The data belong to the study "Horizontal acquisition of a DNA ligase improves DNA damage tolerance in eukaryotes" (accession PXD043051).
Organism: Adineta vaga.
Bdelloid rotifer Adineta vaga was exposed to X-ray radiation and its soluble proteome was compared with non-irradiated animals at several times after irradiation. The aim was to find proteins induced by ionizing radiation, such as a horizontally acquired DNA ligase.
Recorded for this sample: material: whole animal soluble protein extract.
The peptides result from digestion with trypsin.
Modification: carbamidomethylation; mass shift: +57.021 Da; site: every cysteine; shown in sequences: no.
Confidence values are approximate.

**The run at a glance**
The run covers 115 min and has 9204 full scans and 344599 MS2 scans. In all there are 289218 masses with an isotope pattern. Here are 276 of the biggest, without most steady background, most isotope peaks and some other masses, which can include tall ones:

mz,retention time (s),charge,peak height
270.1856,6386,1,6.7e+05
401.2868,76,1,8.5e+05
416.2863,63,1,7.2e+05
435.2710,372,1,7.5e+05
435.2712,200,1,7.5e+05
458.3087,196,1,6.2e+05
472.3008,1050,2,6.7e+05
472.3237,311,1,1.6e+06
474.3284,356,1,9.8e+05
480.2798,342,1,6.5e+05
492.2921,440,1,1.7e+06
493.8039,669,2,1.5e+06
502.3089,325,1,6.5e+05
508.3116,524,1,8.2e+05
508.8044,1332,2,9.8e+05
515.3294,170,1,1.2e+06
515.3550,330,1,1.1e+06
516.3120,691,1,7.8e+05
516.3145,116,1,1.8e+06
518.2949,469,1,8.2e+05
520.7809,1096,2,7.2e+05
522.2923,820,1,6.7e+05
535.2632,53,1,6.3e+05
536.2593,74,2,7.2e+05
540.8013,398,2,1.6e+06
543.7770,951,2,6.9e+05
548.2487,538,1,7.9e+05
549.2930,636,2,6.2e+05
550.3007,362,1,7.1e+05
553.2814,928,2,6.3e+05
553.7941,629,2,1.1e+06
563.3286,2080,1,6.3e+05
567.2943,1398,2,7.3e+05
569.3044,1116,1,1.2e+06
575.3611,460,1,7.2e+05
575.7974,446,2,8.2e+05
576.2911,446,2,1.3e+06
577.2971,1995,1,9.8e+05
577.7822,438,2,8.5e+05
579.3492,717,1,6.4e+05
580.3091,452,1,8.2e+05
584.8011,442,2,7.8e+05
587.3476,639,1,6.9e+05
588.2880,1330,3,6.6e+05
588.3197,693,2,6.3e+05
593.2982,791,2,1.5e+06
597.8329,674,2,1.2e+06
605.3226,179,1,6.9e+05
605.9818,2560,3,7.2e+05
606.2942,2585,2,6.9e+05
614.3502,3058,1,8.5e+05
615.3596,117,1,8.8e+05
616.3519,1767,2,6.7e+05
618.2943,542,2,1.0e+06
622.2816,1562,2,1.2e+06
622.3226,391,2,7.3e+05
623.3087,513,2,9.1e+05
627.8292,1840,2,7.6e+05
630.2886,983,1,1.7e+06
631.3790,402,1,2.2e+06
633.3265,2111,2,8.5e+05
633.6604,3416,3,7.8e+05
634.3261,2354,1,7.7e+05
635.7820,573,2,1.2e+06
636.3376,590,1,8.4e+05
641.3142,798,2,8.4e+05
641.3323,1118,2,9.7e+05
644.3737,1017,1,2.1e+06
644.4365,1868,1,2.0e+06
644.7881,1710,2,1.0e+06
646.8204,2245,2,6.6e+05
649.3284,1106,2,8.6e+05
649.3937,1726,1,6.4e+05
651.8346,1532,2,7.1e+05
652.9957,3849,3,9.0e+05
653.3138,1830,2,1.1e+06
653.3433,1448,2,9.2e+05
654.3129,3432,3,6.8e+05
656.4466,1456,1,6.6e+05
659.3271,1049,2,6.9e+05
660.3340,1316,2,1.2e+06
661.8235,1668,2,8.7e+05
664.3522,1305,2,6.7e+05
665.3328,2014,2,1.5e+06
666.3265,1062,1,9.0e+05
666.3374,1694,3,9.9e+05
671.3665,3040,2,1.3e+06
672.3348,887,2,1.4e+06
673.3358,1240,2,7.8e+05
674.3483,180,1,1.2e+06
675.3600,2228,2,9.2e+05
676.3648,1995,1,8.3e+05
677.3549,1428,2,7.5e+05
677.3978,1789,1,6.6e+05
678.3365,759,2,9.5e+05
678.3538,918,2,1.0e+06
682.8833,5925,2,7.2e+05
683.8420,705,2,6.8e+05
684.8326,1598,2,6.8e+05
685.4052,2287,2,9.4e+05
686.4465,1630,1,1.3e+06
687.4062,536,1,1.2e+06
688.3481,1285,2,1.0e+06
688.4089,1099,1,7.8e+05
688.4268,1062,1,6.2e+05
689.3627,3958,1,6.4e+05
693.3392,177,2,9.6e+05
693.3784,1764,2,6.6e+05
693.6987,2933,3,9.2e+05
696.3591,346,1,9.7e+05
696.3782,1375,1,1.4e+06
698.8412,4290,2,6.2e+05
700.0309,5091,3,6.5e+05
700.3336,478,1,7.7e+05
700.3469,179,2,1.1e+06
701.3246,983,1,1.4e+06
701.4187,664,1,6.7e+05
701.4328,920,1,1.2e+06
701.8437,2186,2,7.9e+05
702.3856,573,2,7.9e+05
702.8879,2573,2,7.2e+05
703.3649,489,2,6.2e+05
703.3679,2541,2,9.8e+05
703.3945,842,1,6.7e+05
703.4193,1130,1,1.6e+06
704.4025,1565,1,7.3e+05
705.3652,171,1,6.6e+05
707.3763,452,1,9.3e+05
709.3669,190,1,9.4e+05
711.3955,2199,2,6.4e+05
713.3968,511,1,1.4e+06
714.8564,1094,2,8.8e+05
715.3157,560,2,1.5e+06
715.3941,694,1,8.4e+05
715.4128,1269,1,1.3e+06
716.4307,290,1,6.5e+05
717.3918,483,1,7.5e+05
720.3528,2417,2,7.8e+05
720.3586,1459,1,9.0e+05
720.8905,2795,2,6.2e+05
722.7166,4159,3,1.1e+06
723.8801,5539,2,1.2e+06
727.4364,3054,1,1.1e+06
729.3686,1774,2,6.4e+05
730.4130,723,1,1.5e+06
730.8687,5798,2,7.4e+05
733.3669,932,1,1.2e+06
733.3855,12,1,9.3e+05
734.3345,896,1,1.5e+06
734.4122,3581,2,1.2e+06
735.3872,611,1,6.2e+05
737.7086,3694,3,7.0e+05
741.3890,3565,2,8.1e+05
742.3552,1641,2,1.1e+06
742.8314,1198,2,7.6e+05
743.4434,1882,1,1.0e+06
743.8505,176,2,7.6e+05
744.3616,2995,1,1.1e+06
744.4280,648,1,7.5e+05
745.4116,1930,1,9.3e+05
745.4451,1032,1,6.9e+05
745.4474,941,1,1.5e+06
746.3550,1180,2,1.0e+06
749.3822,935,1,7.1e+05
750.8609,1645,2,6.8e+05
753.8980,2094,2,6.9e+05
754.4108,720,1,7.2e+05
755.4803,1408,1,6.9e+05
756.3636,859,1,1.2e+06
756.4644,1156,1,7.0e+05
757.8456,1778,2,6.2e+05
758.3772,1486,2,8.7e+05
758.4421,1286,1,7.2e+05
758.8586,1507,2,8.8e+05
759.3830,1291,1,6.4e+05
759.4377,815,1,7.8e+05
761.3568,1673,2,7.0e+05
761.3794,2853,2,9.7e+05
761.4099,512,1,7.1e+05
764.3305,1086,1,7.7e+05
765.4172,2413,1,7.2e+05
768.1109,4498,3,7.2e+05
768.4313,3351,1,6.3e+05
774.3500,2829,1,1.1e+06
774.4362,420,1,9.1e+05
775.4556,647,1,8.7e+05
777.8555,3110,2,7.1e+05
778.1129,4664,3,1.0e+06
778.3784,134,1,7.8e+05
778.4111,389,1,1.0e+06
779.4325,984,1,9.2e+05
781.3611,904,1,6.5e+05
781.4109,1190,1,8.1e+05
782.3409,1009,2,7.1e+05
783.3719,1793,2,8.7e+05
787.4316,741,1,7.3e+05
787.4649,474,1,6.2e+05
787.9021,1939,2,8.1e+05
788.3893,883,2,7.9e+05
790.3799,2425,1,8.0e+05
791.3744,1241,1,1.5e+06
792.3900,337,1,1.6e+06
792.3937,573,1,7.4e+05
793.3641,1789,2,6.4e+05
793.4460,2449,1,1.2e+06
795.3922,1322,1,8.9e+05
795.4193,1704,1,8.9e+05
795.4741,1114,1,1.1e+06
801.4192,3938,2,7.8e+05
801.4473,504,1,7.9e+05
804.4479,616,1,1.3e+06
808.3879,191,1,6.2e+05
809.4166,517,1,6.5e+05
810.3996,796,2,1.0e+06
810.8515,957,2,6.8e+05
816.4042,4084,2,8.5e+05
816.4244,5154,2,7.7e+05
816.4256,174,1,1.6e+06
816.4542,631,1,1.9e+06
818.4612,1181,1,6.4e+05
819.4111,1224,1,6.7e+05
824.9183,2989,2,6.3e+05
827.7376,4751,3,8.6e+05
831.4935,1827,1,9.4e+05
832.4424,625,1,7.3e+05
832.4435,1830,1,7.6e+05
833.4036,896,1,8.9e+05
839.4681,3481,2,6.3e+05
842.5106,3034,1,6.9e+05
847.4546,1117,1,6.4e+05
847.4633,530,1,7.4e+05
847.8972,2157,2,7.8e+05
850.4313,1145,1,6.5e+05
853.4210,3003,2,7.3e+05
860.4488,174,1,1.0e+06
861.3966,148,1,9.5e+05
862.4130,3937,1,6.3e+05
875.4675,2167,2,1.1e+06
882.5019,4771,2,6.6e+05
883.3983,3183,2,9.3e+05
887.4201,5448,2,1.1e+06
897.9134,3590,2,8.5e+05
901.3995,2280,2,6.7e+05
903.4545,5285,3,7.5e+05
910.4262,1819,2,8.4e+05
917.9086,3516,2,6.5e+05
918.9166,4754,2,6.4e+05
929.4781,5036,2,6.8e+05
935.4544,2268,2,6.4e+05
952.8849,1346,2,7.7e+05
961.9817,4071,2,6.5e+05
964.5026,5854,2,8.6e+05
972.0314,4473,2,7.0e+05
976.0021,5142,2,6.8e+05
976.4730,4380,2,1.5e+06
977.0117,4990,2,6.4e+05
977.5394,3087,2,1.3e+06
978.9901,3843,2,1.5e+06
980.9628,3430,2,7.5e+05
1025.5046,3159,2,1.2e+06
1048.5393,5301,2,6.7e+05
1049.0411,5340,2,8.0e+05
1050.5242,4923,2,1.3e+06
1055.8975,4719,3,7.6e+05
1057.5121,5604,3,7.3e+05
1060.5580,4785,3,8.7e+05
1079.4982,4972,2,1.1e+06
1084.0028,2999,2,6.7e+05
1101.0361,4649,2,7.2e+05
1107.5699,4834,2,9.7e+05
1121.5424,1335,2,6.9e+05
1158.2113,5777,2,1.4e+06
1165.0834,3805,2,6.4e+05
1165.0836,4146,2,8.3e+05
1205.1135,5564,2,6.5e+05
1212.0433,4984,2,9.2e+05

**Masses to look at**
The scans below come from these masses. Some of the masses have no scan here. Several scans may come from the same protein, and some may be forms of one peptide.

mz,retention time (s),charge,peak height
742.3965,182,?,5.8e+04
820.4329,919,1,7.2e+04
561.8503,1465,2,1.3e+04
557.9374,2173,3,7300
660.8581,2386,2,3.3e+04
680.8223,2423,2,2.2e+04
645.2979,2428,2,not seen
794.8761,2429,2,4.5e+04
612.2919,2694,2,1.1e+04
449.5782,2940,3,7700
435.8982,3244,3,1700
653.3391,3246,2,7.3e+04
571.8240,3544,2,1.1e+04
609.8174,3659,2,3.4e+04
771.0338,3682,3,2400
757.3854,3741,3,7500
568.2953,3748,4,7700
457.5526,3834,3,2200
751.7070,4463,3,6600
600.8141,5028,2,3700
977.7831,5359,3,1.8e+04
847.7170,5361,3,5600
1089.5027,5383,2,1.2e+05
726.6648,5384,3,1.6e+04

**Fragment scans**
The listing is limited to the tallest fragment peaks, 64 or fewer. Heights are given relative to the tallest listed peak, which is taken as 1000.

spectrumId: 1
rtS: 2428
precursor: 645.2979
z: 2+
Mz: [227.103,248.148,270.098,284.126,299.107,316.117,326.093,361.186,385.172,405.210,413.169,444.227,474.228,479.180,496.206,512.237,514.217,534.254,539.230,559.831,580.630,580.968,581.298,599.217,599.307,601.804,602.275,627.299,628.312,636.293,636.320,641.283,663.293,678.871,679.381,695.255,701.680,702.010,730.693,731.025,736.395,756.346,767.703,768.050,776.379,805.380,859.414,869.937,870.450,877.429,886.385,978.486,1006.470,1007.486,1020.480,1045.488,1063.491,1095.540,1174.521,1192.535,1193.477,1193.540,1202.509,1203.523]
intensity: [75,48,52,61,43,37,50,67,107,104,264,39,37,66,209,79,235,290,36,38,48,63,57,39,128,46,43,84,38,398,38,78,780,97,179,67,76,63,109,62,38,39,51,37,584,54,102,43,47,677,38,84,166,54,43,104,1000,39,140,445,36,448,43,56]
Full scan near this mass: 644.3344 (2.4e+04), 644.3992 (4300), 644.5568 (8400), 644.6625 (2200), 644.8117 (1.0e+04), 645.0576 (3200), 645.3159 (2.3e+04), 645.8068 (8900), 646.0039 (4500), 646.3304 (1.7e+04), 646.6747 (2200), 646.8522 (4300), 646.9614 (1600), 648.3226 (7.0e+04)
Assignment: PEGETIEETER (0.99)
Annotation:
y3 405.210
y4 534.254
y5 663.293
y6 776.379
y7 877.429
y8 1006.470
y9 1063.491
y10 1192.535
b2 227.103
b3 284.126
b4 413.169
b5 514.217
b6 627.299
b7 756.346
y7-H2O 859.414
y9-H2O 1045.488
y10-H2O 1174.521
b5-H2O 496.206
a4 385.172
a6 599.307
precursor-H2O++ 636.293
int EGE 316.117
y10 isotope 1193.540

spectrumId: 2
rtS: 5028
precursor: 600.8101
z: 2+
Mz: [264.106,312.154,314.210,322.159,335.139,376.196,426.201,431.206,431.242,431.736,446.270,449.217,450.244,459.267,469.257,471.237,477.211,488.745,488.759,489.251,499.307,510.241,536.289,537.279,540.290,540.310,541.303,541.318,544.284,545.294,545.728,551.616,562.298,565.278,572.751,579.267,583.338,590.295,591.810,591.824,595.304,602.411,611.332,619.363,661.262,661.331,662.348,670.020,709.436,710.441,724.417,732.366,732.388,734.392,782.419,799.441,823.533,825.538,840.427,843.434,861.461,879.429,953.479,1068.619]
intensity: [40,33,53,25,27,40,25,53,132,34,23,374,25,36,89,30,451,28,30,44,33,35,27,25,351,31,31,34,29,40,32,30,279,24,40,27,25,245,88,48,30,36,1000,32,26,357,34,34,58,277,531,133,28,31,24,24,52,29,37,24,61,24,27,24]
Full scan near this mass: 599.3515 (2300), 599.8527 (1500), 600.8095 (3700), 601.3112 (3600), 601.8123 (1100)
Assignment: (pyro)-ELDHLAAFFR (0.80) or anything else (0.20)
Annotation:
y3 469.257
y4 540.290
y5 611.332
y6 724.417
y7 861.461
y7++ 431.242
y8++ 488.759
y9++ 545.294
b4 477.211
b5 590.295
b6 661.331
b7 732.366
b8 879.429
y9-H2O++ 536.289
b6-H2O++ 322.159
a3 312.154
a4 449.217
a5 562.298
precursor-H2O++ 591.810

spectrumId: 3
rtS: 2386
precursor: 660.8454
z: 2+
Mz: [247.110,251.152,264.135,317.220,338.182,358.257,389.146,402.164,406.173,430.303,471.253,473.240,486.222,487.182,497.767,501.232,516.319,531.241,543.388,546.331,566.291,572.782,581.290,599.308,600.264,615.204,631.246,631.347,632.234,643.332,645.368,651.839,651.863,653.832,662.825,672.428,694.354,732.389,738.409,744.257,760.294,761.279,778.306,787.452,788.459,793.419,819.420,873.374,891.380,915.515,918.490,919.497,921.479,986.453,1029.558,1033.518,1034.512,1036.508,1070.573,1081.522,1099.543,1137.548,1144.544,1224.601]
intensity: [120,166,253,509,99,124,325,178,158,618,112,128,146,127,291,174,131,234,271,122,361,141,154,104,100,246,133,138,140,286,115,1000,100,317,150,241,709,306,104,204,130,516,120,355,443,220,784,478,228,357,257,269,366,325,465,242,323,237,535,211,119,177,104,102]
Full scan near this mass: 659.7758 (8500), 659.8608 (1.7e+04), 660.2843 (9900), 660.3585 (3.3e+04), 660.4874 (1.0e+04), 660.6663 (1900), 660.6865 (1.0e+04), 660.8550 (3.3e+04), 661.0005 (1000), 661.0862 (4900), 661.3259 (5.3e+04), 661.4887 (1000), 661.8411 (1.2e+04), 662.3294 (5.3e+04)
Assignment: QYNQDEIILGK (0.99)
Annotation:
y3 317.220
y4 430.303
y5 543.388
y6 672.428
y7 787.452
y8 915.515
y9 1029.558
b3 406.173
b6 778.306
b7 891.380
b3-NH3 389.146
b5-H2O 631.246
b5-NH3 632.234
b6-H2O 760.294
b6-NH3 761.279
b7-H2O 873.374
b8-H2O 986.453
b9-H2O 1099.543
a2 264.135
precursor-H2O++ 651.839
int QDEI 486.222
int NQDE 487.182

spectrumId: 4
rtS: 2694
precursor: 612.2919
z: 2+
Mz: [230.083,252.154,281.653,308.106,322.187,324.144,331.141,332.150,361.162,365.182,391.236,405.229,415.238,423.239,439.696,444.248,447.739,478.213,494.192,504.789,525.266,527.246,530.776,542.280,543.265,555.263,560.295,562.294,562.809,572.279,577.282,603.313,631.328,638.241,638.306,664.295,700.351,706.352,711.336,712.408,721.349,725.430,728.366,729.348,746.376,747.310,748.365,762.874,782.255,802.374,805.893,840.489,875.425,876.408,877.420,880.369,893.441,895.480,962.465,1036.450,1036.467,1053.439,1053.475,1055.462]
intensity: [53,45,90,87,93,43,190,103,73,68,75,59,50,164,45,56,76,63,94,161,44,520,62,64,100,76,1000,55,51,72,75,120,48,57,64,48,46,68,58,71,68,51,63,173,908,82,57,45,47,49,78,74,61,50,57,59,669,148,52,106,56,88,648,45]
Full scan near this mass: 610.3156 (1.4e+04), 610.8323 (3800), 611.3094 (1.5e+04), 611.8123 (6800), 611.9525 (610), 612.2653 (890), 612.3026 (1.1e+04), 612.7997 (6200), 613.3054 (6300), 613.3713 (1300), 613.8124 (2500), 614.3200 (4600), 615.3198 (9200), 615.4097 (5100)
Assignment: AVCFWHTFR (0.99)
Annotation:
y2 322.187
y3 423.239
y4 560.295
y5 746.376
y6 893.441
y7 1053.475
y7++ 527.246
b3 331.141
b4 478.213
b5 664.295
y3-H2O 405.229
y4-H2O 542.280
y4-NH3 543.265
y5-H2O 728.366
y5-NH3 729.348
y5-NH3++ 365.182
y6-H2O 875.425
y6-NH3 876.408
y7-NH3 1036.450
int CF 308.106
int WH 324.144

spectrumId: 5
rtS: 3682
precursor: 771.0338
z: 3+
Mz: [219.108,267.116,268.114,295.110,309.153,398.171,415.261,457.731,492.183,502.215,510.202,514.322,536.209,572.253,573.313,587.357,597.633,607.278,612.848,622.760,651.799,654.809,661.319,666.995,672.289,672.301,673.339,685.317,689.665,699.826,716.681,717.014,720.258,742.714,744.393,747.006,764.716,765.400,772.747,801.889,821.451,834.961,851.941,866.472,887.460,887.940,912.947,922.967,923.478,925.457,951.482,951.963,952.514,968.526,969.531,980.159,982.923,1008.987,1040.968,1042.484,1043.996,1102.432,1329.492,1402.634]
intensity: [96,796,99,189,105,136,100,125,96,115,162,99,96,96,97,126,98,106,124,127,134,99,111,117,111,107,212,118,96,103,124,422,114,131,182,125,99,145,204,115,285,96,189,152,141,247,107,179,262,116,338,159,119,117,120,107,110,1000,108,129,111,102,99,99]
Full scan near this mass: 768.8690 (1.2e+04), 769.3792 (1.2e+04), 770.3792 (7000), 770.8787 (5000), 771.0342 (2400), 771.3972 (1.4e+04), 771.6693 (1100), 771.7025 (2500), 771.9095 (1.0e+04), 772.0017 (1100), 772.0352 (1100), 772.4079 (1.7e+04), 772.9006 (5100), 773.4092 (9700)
Assignment: YMN(deam)GAATNPDAHVFAYAAAQVK (0.90)
Annotation:
y6 587.357
y8 821.451
y9 968.526
y14++ 744.393
y16++ 851.941
y17++ 887.460
y18++ 922.967
y19++ 951.482
y20++ 1008.987
y21+++ 716.681
b2 295.110
b12++ 622.760
b13++ 672.289
a2 267.116
int NPDA 398.171
y9 isotope 969.531

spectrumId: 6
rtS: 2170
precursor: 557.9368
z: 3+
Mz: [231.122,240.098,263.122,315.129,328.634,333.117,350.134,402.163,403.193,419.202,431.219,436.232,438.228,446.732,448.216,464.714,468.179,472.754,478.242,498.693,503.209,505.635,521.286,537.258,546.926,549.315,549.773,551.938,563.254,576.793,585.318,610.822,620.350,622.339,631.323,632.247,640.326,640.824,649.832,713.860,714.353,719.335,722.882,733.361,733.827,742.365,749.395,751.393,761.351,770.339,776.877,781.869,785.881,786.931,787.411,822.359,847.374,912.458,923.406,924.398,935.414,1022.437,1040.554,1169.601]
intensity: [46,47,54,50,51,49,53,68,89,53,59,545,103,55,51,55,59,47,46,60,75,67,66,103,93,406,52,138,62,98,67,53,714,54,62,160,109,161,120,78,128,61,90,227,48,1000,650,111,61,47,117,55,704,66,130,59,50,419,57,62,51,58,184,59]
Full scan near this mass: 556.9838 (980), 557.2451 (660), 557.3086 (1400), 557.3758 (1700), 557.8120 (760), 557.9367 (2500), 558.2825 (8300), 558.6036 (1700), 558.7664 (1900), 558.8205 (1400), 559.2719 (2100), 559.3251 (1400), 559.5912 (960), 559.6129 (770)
Assignment: TSGEQEKYEAIFNR (0.99)
Annotation:
y3 436.232
y4 549.315
y5 620.350
y6 749.395
y7 912.458
y8 1040.554
y9 1169.601
y11++ 713.860
y12++ 742.365
y13++ 785.881
b5 503.209
b6 632.247
b8 923.406
y3-NH3 419.202
y7-NH3++ 448.216
y9-NH3++ 576.793
y10-H2O++ 640.326
y10-NH3++ 640.824
y12-H2O++ 733.361
y13-H2O++ 776.877
precursor-H2O+++ 551.938
int GEQ 315.129
int SGEQ 402.163

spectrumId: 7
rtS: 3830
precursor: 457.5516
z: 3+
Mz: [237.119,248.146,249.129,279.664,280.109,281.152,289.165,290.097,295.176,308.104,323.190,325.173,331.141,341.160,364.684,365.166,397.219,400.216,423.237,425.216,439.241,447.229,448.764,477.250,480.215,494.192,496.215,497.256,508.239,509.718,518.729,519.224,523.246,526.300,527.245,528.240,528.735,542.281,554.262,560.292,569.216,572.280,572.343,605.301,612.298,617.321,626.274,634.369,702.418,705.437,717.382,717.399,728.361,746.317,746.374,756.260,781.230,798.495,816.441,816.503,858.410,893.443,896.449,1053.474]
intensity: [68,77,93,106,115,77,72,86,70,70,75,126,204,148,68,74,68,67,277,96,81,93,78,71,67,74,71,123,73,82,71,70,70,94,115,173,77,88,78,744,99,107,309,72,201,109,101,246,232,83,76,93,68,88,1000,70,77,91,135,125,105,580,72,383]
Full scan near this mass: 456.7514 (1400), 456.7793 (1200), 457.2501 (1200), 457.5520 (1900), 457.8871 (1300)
Compared with scan 4, this peptide measures about 147.06 Da heavier. The peaks in common include scan 4's y3, y4, y5, y6, y7 and y7++.
Assignment: FAVCFWHTFR (0.99)
Annotation:
y3 423.237
y4 560.292
y5 746.374
y6 893.443
y6++ 447.229
y7 1053.474
y7++ 527.245
y9++ 612.298
y4-H2O 542.281
y5-H2O 728.361
y5-H2O++ 364.684
y7-NH3++ 518.729

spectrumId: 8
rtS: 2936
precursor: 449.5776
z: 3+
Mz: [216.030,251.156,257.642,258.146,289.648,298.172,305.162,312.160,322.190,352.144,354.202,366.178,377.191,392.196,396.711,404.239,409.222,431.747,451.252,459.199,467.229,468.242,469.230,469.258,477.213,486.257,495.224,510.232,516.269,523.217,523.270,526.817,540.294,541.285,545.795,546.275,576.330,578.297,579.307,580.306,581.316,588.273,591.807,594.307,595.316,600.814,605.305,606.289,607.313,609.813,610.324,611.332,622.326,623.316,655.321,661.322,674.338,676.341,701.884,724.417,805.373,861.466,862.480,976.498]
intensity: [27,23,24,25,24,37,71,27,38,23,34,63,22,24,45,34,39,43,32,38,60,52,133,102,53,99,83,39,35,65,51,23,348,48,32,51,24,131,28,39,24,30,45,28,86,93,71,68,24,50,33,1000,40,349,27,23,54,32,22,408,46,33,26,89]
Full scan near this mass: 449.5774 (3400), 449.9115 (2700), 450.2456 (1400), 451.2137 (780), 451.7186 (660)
Assignment: KELDHLAAFFR (0.99)
Annotation:
y2 322.190
y3 469.258
y4 540.294
y5 611.332
y6 724.417
y8 976.498
y10++ 609.813
b2 258.146
b4 486.257
b5 623.316
b5++ 312.160
y2-NH3 305.162
y4-NH3 523.270
y5-NH3 594.307
y10-H2O++ 600.814
b3-NH3 354.202
b4-H2O 468.242
b4-NH3 469.230
b5-H2O 605.305
b5-NH3 606.289
b10-NH3++ 578.297
int LDH 366.178
int ELDH 495.224

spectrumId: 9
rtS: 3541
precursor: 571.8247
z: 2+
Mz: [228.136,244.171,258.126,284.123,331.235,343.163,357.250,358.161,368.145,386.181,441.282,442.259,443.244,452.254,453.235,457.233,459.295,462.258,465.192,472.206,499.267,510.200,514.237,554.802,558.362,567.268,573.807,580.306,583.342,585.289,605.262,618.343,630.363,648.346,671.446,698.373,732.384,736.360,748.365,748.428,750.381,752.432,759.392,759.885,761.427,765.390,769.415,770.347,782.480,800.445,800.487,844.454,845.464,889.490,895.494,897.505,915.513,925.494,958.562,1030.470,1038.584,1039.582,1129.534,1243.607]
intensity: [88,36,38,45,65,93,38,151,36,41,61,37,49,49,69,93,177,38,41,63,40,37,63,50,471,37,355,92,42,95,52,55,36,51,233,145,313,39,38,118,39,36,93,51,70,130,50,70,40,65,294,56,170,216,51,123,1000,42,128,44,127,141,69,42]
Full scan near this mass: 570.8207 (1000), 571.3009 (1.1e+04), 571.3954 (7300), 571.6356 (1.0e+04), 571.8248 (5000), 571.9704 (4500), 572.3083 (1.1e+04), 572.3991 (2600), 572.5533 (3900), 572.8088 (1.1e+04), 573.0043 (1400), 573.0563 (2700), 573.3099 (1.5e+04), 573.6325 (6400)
Assignment: NLDEIVQLAK (0.99)
Annotation:
y3 331.235
y4 459.295
y5 558.362
y6 671.446
y7 800.487
y8 915.513
b2 228.136
b3 343.163
b4 472.206
b5 585.289
b8 925.494
y4-H2O 441.282
y4-NH3 442.259
y7-H2O 782.480
y8-H2O 897.505
b5-H2O 567.268
int LDE 358.161
int DEIV 457.233

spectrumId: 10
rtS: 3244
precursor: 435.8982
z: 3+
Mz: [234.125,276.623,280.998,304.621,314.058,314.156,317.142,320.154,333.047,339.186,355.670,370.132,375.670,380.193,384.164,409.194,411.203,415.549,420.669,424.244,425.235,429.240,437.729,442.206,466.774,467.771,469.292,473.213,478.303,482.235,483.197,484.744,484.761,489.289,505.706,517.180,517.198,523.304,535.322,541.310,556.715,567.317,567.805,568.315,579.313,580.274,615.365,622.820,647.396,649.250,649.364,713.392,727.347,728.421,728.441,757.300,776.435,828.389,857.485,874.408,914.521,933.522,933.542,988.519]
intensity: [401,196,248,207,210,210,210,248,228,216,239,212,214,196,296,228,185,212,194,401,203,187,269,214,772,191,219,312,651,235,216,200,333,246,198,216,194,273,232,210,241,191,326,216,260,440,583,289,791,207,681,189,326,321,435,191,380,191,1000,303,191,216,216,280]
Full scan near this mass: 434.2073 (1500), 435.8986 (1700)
Assignment: ATFEELHAFIK (0.85) or anything else (0.15)
Annotation:
y4 478.303
y5 615.365
y6 728.441
y7 857.485
y7++ 429.240
b7 828.389
y8-H2O++ 484.761

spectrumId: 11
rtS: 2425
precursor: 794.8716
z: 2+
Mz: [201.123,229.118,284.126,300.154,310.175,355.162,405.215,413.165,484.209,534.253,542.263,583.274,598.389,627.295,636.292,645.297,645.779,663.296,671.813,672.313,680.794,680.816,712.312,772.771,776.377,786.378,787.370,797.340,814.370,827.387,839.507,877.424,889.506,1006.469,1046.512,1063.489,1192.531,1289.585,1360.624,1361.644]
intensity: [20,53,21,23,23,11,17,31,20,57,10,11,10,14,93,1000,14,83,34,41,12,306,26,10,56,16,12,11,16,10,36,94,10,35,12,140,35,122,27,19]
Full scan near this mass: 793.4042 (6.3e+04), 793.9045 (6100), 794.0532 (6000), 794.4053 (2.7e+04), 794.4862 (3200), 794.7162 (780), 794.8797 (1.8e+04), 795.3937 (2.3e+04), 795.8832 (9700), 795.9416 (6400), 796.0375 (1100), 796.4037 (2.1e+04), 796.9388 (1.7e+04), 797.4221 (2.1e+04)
Compared with scan 1, the neutral mass is about 299.15 Da heavier. The peaks in common include that scan's y4, y5, y6, y7, y8, y9 and y10. Moved by the same mass: that scan's b3 to 583.274 (b6 here), b4 to 712.312 (b7 here).
Assignment: DIAPEGETIEETER (0.99)
Annotation:
y4 534.253
y5 663.296
y6 776.377
y7 877.424
y8 1006.469
y9 1063.489
y10 1192.531
y11 1289.585
y11++ 645.297
y12 1360.624
y12++ 680.816
b2 229.118
b3 300.154
b6 583.274
b7 712.312
y11-H2O++ 636.292
y12-H2O++ 671.813
a2 201.123
int PEG 284.126
int APEG 355.162
int PEGE 413.165
int PEGETI 627.295
y12-H2O++ isotope 672.313

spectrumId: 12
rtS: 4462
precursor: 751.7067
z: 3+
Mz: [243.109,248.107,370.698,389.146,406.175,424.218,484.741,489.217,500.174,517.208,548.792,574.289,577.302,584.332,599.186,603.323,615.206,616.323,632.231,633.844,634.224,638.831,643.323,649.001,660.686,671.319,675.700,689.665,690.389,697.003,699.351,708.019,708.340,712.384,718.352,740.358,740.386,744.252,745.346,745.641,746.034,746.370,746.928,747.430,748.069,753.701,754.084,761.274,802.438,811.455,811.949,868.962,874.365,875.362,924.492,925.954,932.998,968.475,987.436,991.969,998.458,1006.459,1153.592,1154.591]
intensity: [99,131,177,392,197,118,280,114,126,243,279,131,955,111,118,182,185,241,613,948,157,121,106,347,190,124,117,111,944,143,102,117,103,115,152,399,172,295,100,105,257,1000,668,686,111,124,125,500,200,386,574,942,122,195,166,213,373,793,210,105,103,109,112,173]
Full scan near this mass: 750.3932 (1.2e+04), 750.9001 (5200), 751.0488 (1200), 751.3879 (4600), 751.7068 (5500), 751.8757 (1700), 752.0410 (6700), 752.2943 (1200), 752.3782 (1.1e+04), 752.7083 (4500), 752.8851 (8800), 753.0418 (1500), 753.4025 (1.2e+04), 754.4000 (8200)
Assignment: (pyro)-QYNQDEIILGKPMHEWLR (0.99)
Annotation:
y4 603.323
y5 740.386
y5++ 370.698
y7 968.475
y7++ 484.741
y8++ 548.792
y9 1153.592
y9++ 577.302
y10++ 633.844
y11++ 690.389
y12++ 746.928
y13++ 811.455
y14++ 868.962
y15++ 932.998
b3 389.146
b4 517.208
b5 632.231
b6 761.274
b7 874.365
b8 987.436
b11++ 643.323
y13-H2O++ 802.438
y15-NH3++ 924.492
b4-NH3 500.174
b5-NH3 615.206
b6-NH3 744.252
precursor-NH3+++ 746.034
int NQ 243.109
int YNQ 406.175
y12++ isotope 747.430

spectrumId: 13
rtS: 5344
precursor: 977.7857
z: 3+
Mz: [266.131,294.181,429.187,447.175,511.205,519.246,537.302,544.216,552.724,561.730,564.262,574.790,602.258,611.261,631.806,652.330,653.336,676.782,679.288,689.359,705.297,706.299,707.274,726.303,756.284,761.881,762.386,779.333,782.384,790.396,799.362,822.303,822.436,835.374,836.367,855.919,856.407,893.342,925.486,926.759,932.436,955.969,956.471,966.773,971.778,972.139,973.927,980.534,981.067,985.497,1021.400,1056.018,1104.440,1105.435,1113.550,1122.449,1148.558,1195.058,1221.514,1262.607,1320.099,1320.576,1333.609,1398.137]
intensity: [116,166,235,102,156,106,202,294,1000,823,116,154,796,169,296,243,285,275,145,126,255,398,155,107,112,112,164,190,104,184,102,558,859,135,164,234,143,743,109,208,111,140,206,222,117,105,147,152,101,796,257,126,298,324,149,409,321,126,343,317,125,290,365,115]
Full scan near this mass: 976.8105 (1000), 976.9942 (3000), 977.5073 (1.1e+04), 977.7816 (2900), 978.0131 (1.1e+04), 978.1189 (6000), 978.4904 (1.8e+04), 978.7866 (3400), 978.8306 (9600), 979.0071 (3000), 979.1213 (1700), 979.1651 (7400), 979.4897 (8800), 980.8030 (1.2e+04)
Assignment: HQYDYDAQTVMGFLNYYGLDKDFK (0.99)
Annotation:
y2 294.181
y4 537.302
y5 652.330
y7 822.436
y8 985.497
y9 1148.558
y9++ 574.790
y10 1262.607
y10++ 631.806
y12++ 761.881
y13++ 790.396
y14++ 855.919
y16++ 955.969
y22++ 1333.609
b3 429.187
b4 544.216
b5 707.274
b6 822.303
b7 893.342
b7++ 447.175
b8 1021.400
b8++ 511.205
b9 1122.449
b9++ 561.730
b10 1221.514
b10++ 611.261
b11++ 676.782
b12++ 705.297
b14++ 835.374
b16++ 973.927
b9-H2O 1104.440
b9-H2O++ 552.724
b10-H2O++ 602.258
a5 679.288
precursor-H2O+++ 971.778
y12++ isotope 762.386
y16++ isotope 956.471
b9-H2O isotope 1105.435

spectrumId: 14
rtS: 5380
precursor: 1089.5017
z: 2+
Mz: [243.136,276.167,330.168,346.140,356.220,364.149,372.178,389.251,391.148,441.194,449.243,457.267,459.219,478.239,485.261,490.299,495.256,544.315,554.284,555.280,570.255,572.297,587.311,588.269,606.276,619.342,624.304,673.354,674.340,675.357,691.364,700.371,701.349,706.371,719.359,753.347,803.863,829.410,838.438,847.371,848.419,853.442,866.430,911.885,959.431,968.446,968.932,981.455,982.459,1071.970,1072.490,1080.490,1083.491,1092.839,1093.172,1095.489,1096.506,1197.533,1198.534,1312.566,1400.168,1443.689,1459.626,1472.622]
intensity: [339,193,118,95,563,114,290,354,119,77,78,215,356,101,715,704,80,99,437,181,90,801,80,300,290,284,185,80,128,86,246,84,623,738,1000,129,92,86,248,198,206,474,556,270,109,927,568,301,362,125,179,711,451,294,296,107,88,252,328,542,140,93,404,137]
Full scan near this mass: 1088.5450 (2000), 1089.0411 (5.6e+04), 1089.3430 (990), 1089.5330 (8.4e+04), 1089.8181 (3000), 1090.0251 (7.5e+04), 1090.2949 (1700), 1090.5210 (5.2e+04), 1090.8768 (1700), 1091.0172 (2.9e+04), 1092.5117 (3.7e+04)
Assignment: IEIESFFDNDDFSETLTR (0.75) or anything else (0.25)
Annotation:
y2 276.167
y3 389.251
y4 490.299
y5 619.342
y6 706.371
y7 853.442
y9 1083.491
y10 1197.533
y11 1312.566
y12 1459.626
y13++ 803.863
y14++ 847.371
y15++ 911.885
y16++ 968.446
b2 243.136
b3 356.220
b4 485.261
b5 572.297
b6 719.359
b7 866.430
b8 981.455
b9 1095.489
b12 1472.622
y16-H2O++ 959.431
b5-H2O 554.284
b6-H2O 701.349
b7-H2O 848.419
a4 457.267
a6 691.364
a7 838.438
precursor-H2O++ 1080.490
int IES 330.168
int ESF-H2O 346.140
int ESF 364.149
int EIE 372.178
b8 isotope 982.459
y10 isotope 1198.534

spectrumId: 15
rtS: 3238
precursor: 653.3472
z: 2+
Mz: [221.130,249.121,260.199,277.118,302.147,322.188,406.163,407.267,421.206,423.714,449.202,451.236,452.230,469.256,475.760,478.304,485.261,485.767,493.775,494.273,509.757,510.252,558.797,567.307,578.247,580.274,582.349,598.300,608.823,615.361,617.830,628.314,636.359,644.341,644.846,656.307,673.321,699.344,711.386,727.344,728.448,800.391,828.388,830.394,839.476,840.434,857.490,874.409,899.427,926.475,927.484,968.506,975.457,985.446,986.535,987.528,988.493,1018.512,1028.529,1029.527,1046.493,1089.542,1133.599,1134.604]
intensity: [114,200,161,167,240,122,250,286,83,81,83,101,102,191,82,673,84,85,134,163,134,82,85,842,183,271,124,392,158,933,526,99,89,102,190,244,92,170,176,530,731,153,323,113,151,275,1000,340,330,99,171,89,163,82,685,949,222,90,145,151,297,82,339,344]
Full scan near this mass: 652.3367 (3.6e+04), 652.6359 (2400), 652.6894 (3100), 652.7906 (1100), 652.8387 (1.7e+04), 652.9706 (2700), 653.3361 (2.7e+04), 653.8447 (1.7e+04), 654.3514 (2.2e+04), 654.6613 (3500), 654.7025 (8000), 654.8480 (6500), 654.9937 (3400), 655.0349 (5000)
Same neutral mass as scan 10, in a different charge state and at about the same time. Recurring here: scan 10's b7, y4, y5, y6 and y7.
Assignment: ATFEELHAFIK (0.99)
Annotation:
y2 260.199
y3 407.267
y4 478.304
y5 615.361
y6 728.448
y7 857.490
y8 986.535
y8++ 493.775
y9 1133.599
y9++ 567.307
y10++ 617.830
b4 449.202
b5 578.247
b7 828.388
b8 899.427
b9 1046.493
y7-H2O 839.476
y8-H2O 968.506
y8-NH3++ 485.261
y9-NH3++ 558.797
y10-H2O++ 608.823
b3-H2O 302.147
b6-H2O 673.321
a4 421.206
a7 800.391
precursor-H2O++ 644.341
int FE 277.118
int LHA 322.188
int FEE 406.163
int LHAF 469.256
y8-NH3++ isotope 485.767
y8++ isotope 494.273
y9 isotope 1134.604

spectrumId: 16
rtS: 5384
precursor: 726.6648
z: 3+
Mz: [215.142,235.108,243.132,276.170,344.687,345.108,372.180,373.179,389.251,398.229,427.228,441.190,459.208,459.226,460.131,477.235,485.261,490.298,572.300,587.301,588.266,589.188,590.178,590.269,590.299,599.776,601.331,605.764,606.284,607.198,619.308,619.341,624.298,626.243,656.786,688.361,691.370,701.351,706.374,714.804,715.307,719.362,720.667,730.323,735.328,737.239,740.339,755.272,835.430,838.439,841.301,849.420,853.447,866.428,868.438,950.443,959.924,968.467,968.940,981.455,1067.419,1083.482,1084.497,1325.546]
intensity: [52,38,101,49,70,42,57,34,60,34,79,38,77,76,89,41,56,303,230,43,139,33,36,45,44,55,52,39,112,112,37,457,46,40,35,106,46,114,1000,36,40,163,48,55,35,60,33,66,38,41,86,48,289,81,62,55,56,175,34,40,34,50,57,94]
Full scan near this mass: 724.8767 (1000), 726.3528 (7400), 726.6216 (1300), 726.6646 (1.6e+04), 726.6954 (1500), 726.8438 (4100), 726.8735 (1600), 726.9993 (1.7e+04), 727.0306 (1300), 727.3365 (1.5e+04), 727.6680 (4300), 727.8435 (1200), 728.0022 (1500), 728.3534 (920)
Assignment: IEIESFFDNDDFSETLTR (0.75) or anything else (0.25)
Annotation:
y2 276.170
y3 389.251
y4 490.298
y5 619.341
y6 706.374
y7 853.447
y7++ 427.228
y8 968.467
y9 1083.482
y11++ 656.786
y12++ 730.323
b2 243.132
b4 485.261
b5 572.300
b6 719.362
b7 866.428
b8 981.455
b11 1325.546
y5-H2O 601.331
y6-H2O 688.361
y6-H2O++ 344.687
y7-H2O 835.430
y10-H2O++ 590.269
y16-NH3++ 959.924
b6-H2O 701.351
a2 215.142
a6 691.370
a7 838.439
precursor-H2O+++ 720.667
int SF 235.108
int EIES 459.208
int DNDD 460.131
int IESF 477.235

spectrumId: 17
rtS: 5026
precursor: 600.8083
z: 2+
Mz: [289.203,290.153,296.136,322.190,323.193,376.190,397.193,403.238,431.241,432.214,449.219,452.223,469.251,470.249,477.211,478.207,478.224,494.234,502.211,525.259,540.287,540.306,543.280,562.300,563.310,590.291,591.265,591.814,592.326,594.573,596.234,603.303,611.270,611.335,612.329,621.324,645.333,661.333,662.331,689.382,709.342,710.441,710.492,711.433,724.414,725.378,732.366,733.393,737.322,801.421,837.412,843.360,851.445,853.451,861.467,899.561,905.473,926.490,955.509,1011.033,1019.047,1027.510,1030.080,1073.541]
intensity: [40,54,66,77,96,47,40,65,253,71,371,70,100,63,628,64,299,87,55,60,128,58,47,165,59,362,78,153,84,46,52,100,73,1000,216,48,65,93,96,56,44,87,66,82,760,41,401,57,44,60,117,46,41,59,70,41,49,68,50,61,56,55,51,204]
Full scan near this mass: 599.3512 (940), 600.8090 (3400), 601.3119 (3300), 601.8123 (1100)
Compared with scan 8, the neutral mass is about 146.11 Da lighter. Recurring here: that scan's y2, y3, y4, y5 and y6. Shifted by that mass: that scan's b5 to 477.211 (b4 here).
Assignment: (pyro)-ELDHLAAFFR (0.70) or anything else (0.30)
Annotation:
y2 322.190
y3 469.251
y4 540.287
y5 611.335
y6 724.414
y7 861.467
y7++ 431.241
b4 477.211
b5 590.291
b6 661.333
b7 732.366
y3-NH3 452.223
a5 562.300
precursor-H2O++ 591.814

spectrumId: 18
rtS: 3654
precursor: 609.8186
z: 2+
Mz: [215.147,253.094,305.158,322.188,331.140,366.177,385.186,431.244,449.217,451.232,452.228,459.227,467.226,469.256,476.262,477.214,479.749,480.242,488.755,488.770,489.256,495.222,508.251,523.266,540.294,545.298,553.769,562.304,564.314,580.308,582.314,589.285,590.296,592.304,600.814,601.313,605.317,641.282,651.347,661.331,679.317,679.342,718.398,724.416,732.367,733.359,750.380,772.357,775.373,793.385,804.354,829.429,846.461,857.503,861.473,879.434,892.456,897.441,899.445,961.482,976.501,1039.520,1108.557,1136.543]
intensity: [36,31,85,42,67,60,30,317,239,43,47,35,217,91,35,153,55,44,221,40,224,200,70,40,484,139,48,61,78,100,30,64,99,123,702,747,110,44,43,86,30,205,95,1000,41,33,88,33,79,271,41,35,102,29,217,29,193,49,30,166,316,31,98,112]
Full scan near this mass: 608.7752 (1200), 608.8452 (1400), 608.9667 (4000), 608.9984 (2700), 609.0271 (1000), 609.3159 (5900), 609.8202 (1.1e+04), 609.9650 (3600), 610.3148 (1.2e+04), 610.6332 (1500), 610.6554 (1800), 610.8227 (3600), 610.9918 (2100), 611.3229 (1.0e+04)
Against scan 8, this peptide measures about 128.09 Da lighter. The peaks in common include scan 8's y2, y3, y4, y6 and y8. Shifted by that mass: scan 8's b5 to 495.222 (b4 here).
Assignment: ELDHLAAFFR (0.99)
Annotation:
y2 322.188
y3 469.256
y4 540.294
y6 724.416
y7 861.473
y7++ 431.244
y8 976.501
y8++ 488.755
y9++ 545.298
b4 495.222
b6 679.342
b7 750.380
b8 897.441
y2-NH3 305.158
y3-NH3 452.228
y4-NH3 523.266
y8-H2O++ 479.749
y8-NH3++ 480.242
b4-H2O 477.214
b5-H2O 590.296
b6-H2O 661.331
b7-H2O 732.367
b8-H2O 879.434
a4 467.226
a6 651.347
precursor-H2O++ 600.814
precursor-NH3++ 601.313
int DH 253.094
int LDH 366.177
y8++ isotope 489.256

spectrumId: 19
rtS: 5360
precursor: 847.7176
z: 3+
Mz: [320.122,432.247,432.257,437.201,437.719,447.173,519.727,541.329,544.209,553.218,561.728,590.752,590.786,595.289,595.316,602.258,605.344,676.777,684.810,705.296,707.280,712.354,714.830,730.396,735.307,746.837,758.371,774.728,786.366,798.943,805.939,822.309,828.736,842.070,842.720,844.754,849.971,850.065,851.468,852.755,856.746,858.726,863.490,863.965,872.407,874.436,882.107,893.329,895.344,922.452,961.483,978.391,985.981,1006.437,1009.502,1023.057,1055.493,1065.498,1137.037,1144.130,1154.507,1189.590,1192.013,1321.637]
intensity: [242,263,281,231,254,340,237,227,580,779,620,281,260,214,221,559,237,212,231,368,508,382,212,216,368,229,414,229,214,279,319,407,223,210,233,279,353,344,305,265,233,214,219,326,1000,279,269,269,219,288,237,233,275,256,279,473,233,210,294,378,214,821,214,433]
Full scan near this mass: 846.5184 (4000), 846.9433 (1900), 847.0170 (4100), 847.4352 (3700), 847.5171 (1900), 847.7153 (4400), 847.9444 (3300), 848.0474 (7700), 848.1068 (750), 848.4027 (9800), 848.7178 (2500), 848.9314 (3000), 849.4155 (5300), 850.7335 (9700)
Against scan 13, the neutral mass is about 390.20 Da lighter. Shared peaks include that scan's b4, b5, b6, b7, b7++, b9++, b11++ and b12++. Moved by the same mass, divided by the ion's charge: that scan's y9 to 758.371 (y6 here), y10 to 872.407 (y7 here), y13++ to 595.289 (y10++ here).
Assignment: HQYDYDAQTVMGFLNYYGLDK (0.99)
Annotation:
y4 432.247
y5 595.316
y6 758.371
y7 872.407
y10 1189.590
y10++ 595.289
b4 544.209
b5 707.280
b6 822.309
b7 893.329
b7++ 447.173
b9++ 561.728
b11++ 676.777
b12++ 705.296
b9-NH3++ 553.218
b10-H2O++ 602.258

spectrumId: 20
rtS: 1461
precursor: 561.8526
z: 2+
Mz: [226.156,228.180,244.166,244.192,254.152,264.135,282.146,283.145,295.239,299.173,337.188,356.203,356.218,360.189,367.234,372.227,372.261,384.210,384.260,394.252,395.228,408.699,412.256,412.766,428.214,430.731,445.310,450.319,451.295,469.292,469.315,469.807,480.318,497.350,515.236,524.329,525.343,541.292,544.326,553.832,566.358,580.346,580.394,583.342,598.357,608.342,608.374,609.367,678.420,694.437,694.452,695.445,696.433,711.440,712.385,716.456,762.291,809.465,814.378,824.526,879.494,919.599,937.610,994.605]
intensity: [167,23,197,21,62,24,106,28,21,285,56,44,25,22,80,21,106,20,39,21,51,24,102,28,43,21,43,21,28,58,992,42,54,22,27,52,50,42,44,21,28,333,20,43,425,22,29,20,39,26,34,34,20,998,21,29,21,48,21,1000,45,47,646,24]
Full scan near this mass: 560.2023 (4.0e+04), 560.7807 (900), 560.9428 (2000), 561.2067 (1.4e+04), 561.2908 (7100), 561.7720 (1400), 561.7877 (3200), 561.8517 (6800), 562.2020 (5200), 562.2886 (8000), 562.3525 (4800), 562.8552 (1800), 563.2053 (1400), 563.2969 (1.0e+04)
Assignment: GQLLIEPKPK (0.99)
Annotation:
y2 244.166
y3 372.261
y4 469.315
y5 598.357
y6 711.440
y7 824.526
y7++ 412.766
y8 937.610
b3 299.173
b4 412.256
b5 525.343
y2-H2O 226.156
y5-H2O 580.346
y8-H2O 919.599
y9-H2O++ 524.329
b3-NH3 282.146
b4-NH3 395.228
a4 384.260
int LIE 356.218

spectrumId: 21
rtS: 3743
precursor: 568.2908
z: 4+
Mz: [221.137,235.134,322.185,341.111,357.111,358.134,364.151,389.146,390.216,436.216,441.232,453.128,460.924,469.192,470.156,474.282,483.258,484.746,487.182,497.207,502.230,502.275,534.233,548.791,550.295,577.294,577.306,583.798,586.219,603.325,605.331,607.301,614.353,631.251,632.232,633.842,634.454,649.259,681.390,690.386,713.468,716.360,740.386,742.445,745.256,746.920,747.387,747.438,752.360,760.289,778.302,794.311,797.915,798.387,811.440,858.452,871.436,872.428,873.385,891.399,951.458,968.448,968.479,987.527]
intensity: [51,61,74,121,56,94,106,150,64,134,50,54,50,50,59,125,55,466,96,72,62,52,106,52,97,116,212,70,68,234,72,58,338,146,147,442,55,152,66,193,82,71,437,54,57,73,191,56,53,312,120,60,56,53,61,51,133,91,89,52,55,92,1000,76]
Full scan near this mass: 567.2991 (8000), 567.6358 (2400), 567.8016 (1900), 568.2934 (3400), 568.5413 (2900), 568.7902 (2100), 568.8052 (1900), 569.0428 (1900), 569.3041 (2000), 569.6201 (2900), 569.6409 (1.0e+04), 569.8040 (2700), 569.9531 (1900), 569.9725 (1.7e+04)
Relative to scan 12, this peptide measures about 17.04 Da heavier. The peaks in common include that scan's y7, y7++, y8++, y9++, y10++, y11++, y12++ and y13++. Shifted by that mass: scan 12's b4 to 534.233, b5 to 649.259, b6 to 778.302, b7 to 891.399.
Assignment: QYNQDEIILGKPMHEWLR (0.99)
Annotation:
y3 474.282
y4 603.325
y5 740.386
y6 871.436
y6++ 436.216
y7 968.479
y7++ 484.746
y8++ 548.791
y9++ 577.306
y10++ 633.842
y11++ 690.386
y12++ 746.920
y13++ 811.440
b4 534.233
b5 649.259
b6 778.302
b7 891.399
y7-NH3 951.458
y11-H2O++ 681.390
b3-NH3 389.146
b5-H2O 631.251
b5-NH3 632.232
b6-H2O 760.289
b7-H2O 873.385
int NQD 358.134
int NQDE 487.182

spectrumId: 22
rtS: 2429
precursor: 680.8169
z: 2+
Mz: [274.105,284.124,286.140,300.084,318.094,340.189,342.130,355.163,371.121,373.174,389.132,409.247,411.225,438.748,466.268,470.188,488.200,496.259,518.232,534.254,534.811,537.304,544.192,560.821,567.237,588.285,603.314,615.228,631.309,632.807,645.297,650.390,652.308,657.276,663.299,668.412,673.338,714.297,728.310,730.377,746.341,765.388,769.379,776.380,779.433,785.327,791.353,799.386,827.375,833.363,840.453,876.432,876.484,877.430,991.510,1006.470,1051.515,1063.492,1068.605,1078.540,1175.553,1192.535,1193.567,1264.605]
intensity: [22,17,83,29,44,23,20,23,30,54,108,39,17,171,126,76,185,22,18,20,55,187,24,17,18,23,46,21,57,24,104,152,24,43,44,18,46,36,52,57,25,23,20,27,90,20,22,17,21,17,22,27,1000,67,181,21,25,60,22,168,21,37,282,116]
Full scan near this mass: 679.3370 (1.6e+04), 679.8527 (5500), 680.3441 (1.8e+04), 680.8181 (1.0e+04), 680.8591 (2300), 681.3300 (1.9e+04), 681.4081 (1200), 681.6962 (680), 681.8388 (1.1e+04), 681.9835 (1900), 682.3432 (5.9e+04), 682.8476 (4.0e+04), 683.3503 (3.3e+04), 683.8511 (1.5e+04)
Compared with scan 1, this peptide measures about 71.04 Da heavier. Shared peaks include scan 1's y4, y5, y6, y7, y8, y9 and y10. Moved by the same mass: that scan's b3 to 355.163 (b4 here), b7 to 827.375 (b8 here).
Assignment: APEGETIEETER (0.90)
Annotation:
y4 534.254
y5 663.299
y6 776.380
y7 877.430
y8 1006.470
y9 1063.492
y10 1192.535
y11++ 645.297
b4 355.163
b8 827.375
b6-H2O 567.237
a8 799.386

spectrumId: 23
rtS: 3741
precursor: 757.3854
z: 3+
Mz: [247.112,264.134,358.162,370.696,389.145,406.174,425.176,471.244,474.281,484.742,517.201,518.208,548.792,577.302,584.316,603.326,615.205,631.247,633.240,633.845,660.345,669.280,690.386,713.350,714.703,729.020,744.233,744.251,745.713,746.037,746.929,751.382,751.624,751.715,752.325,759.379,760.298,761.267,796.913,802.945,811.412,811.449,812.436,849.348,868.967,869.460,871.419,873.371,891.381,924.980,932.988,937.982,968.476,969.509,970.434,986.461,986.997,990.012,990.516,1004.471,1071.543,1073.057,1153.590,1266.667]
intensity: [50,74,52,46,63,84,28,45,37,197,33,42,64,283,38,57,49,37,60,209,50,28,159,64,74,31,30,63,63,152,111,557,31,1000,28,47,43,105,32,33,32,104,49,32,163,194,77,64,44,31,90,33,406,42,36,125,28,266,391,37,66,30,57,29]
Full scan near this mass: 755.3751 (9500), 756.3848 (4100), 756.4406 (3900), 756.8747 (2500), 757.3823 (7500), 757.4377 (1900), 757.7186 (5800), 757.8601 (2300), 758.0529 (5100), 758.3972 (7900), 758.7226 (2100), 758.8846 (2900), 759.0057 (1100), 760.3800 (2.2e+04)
Same neutral mass as scan 21, in a different charge state and at about the same time. The peaks in common include that scan's y7, y7++, y8++, y9++, y10++, y11++, y12++ and y13++.
Assignment: QYNQDEIILGKPMHEWLR (0.99)
Annotation:
y3 474.281
y4 603.326
y5++ 370.696
y6 871.419
y7 968.476
y7++ 484.742
y8++ 548.792
y9 1153.590
y9++ 577.302
y10 1266.667
y10++ 633.845
y11++ 690.386
y12++ 746.929
y13++ 811.449
y14++ 868.967
y15++ 932.988
y16++ 990.012
y16+++ 660.345
y17++ 1071.543
y17+++ 714.703
b3 406.174
b7 891.381
b8 1004.471
y13-NH3++ 802.945
b3-NH3 389.145
b4-NH3 517.201
b5-H2O 631.247
b6-H2O 760.298
b6-NH3 761.267
b7-H2O 873.371
b8-H2O 986.461
a2 264.134
precursor-H2O+++ 751.382
precursor-NH3+++ 751.715
int DEI 358.162
int DEII 471.244
y16++ isotope 990.516

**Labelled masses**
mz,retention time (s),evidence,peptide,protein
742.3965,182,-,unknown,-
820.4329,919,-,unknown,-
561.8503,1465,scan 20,GQLLIEPKPK,Xylose isomerase (A0A815YV47)
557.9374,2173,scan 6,TSGEQEKYEAIFNR,Xylose isomerase (A0A815YV47)
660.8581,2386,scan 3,QYNQDEIILGK,a variant or close relative of Xylose isomerase (A0A815YV47)
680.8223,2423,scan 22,APEGETIEETER,Xylose isomerase (A0A815YV47)
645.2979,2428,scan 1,PEGETIEETER,Xylose isomerase (A0A815YV47)
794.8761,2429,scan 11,DIAPEGETIEETER,Xylose isomerase (A0A815YV47)
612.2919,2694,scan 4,AVCFWHTFR,Xylose isomerase (A0A815YV47)
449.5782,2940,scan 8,KELDHLAAFFR,a variant or close relative of Xylose isomerase (A0A815YV47)
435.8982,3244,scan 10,ATFEELHAFIK,Xylose isomerase (A0A815YV47)
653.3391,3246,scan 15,ATFEELHAFIK,Xylose isomerase (A0A815YV47)
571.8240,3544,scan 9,NLDEIVQLAK,Xylose isomerase (A0A815YV47)
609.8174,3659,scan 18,ELDHLAAFFR,a variant or close relative of Xylose isomerase (A0A815YV47)
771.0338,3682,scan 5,YMN(deam)GAATNPDAHVFAYAAAQVK,Xylose isomerase (A0A815YV47)
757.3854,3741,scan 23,QYNQDEIILGKPMHEWLR,a variant or close relative of Xylose isomerase (A0A815YV47)
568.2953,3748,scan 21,QYNQDEIILGKPMHEWLR,a variant or close relative of Xylose isomerase (A0A815YV47)
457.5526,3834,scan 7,FAVCFWHTFR,Xylose isomerase (A0A815YV47)
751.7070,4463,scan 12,(pyro)-QYNQDEIILGKPMHEWLR,a variant or close relative of Xylose isomerase (A0A815YV47)
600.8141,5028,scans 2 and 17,(pyro)-ELDHLAAFFR (uncertain),"a variant or close relative of Xylose isomerase (A0A815YV47), if the peptide is right"
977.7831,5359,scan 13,HQYDYDAQTVMGFLNYYGLDKDFK,Xylose isomerase (A0A815YV47)
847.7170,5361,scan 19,HQYDYDAQTVMGFLNYYGLDK,Xylose isomerase (A0A815YV47)
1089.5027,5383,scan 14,IEIESFFDNDDFSETLTR (uncertain),-
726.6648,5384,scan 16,IEIESFFDNDDFSETLTR (uncertain),-

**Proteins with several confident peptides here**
- Scans 1, 3, 4, 5, 6, 7, 8, 9, 10, 11, 12, 13, 15, 18, 19, 20, 21, 22 and 23: 16 peptides of Xylose isomerase (XAT740_LOCUS44822, A0A815YV47, Adineta ricciae) or of its close relatives. Scans 2 and 17 may belong here too.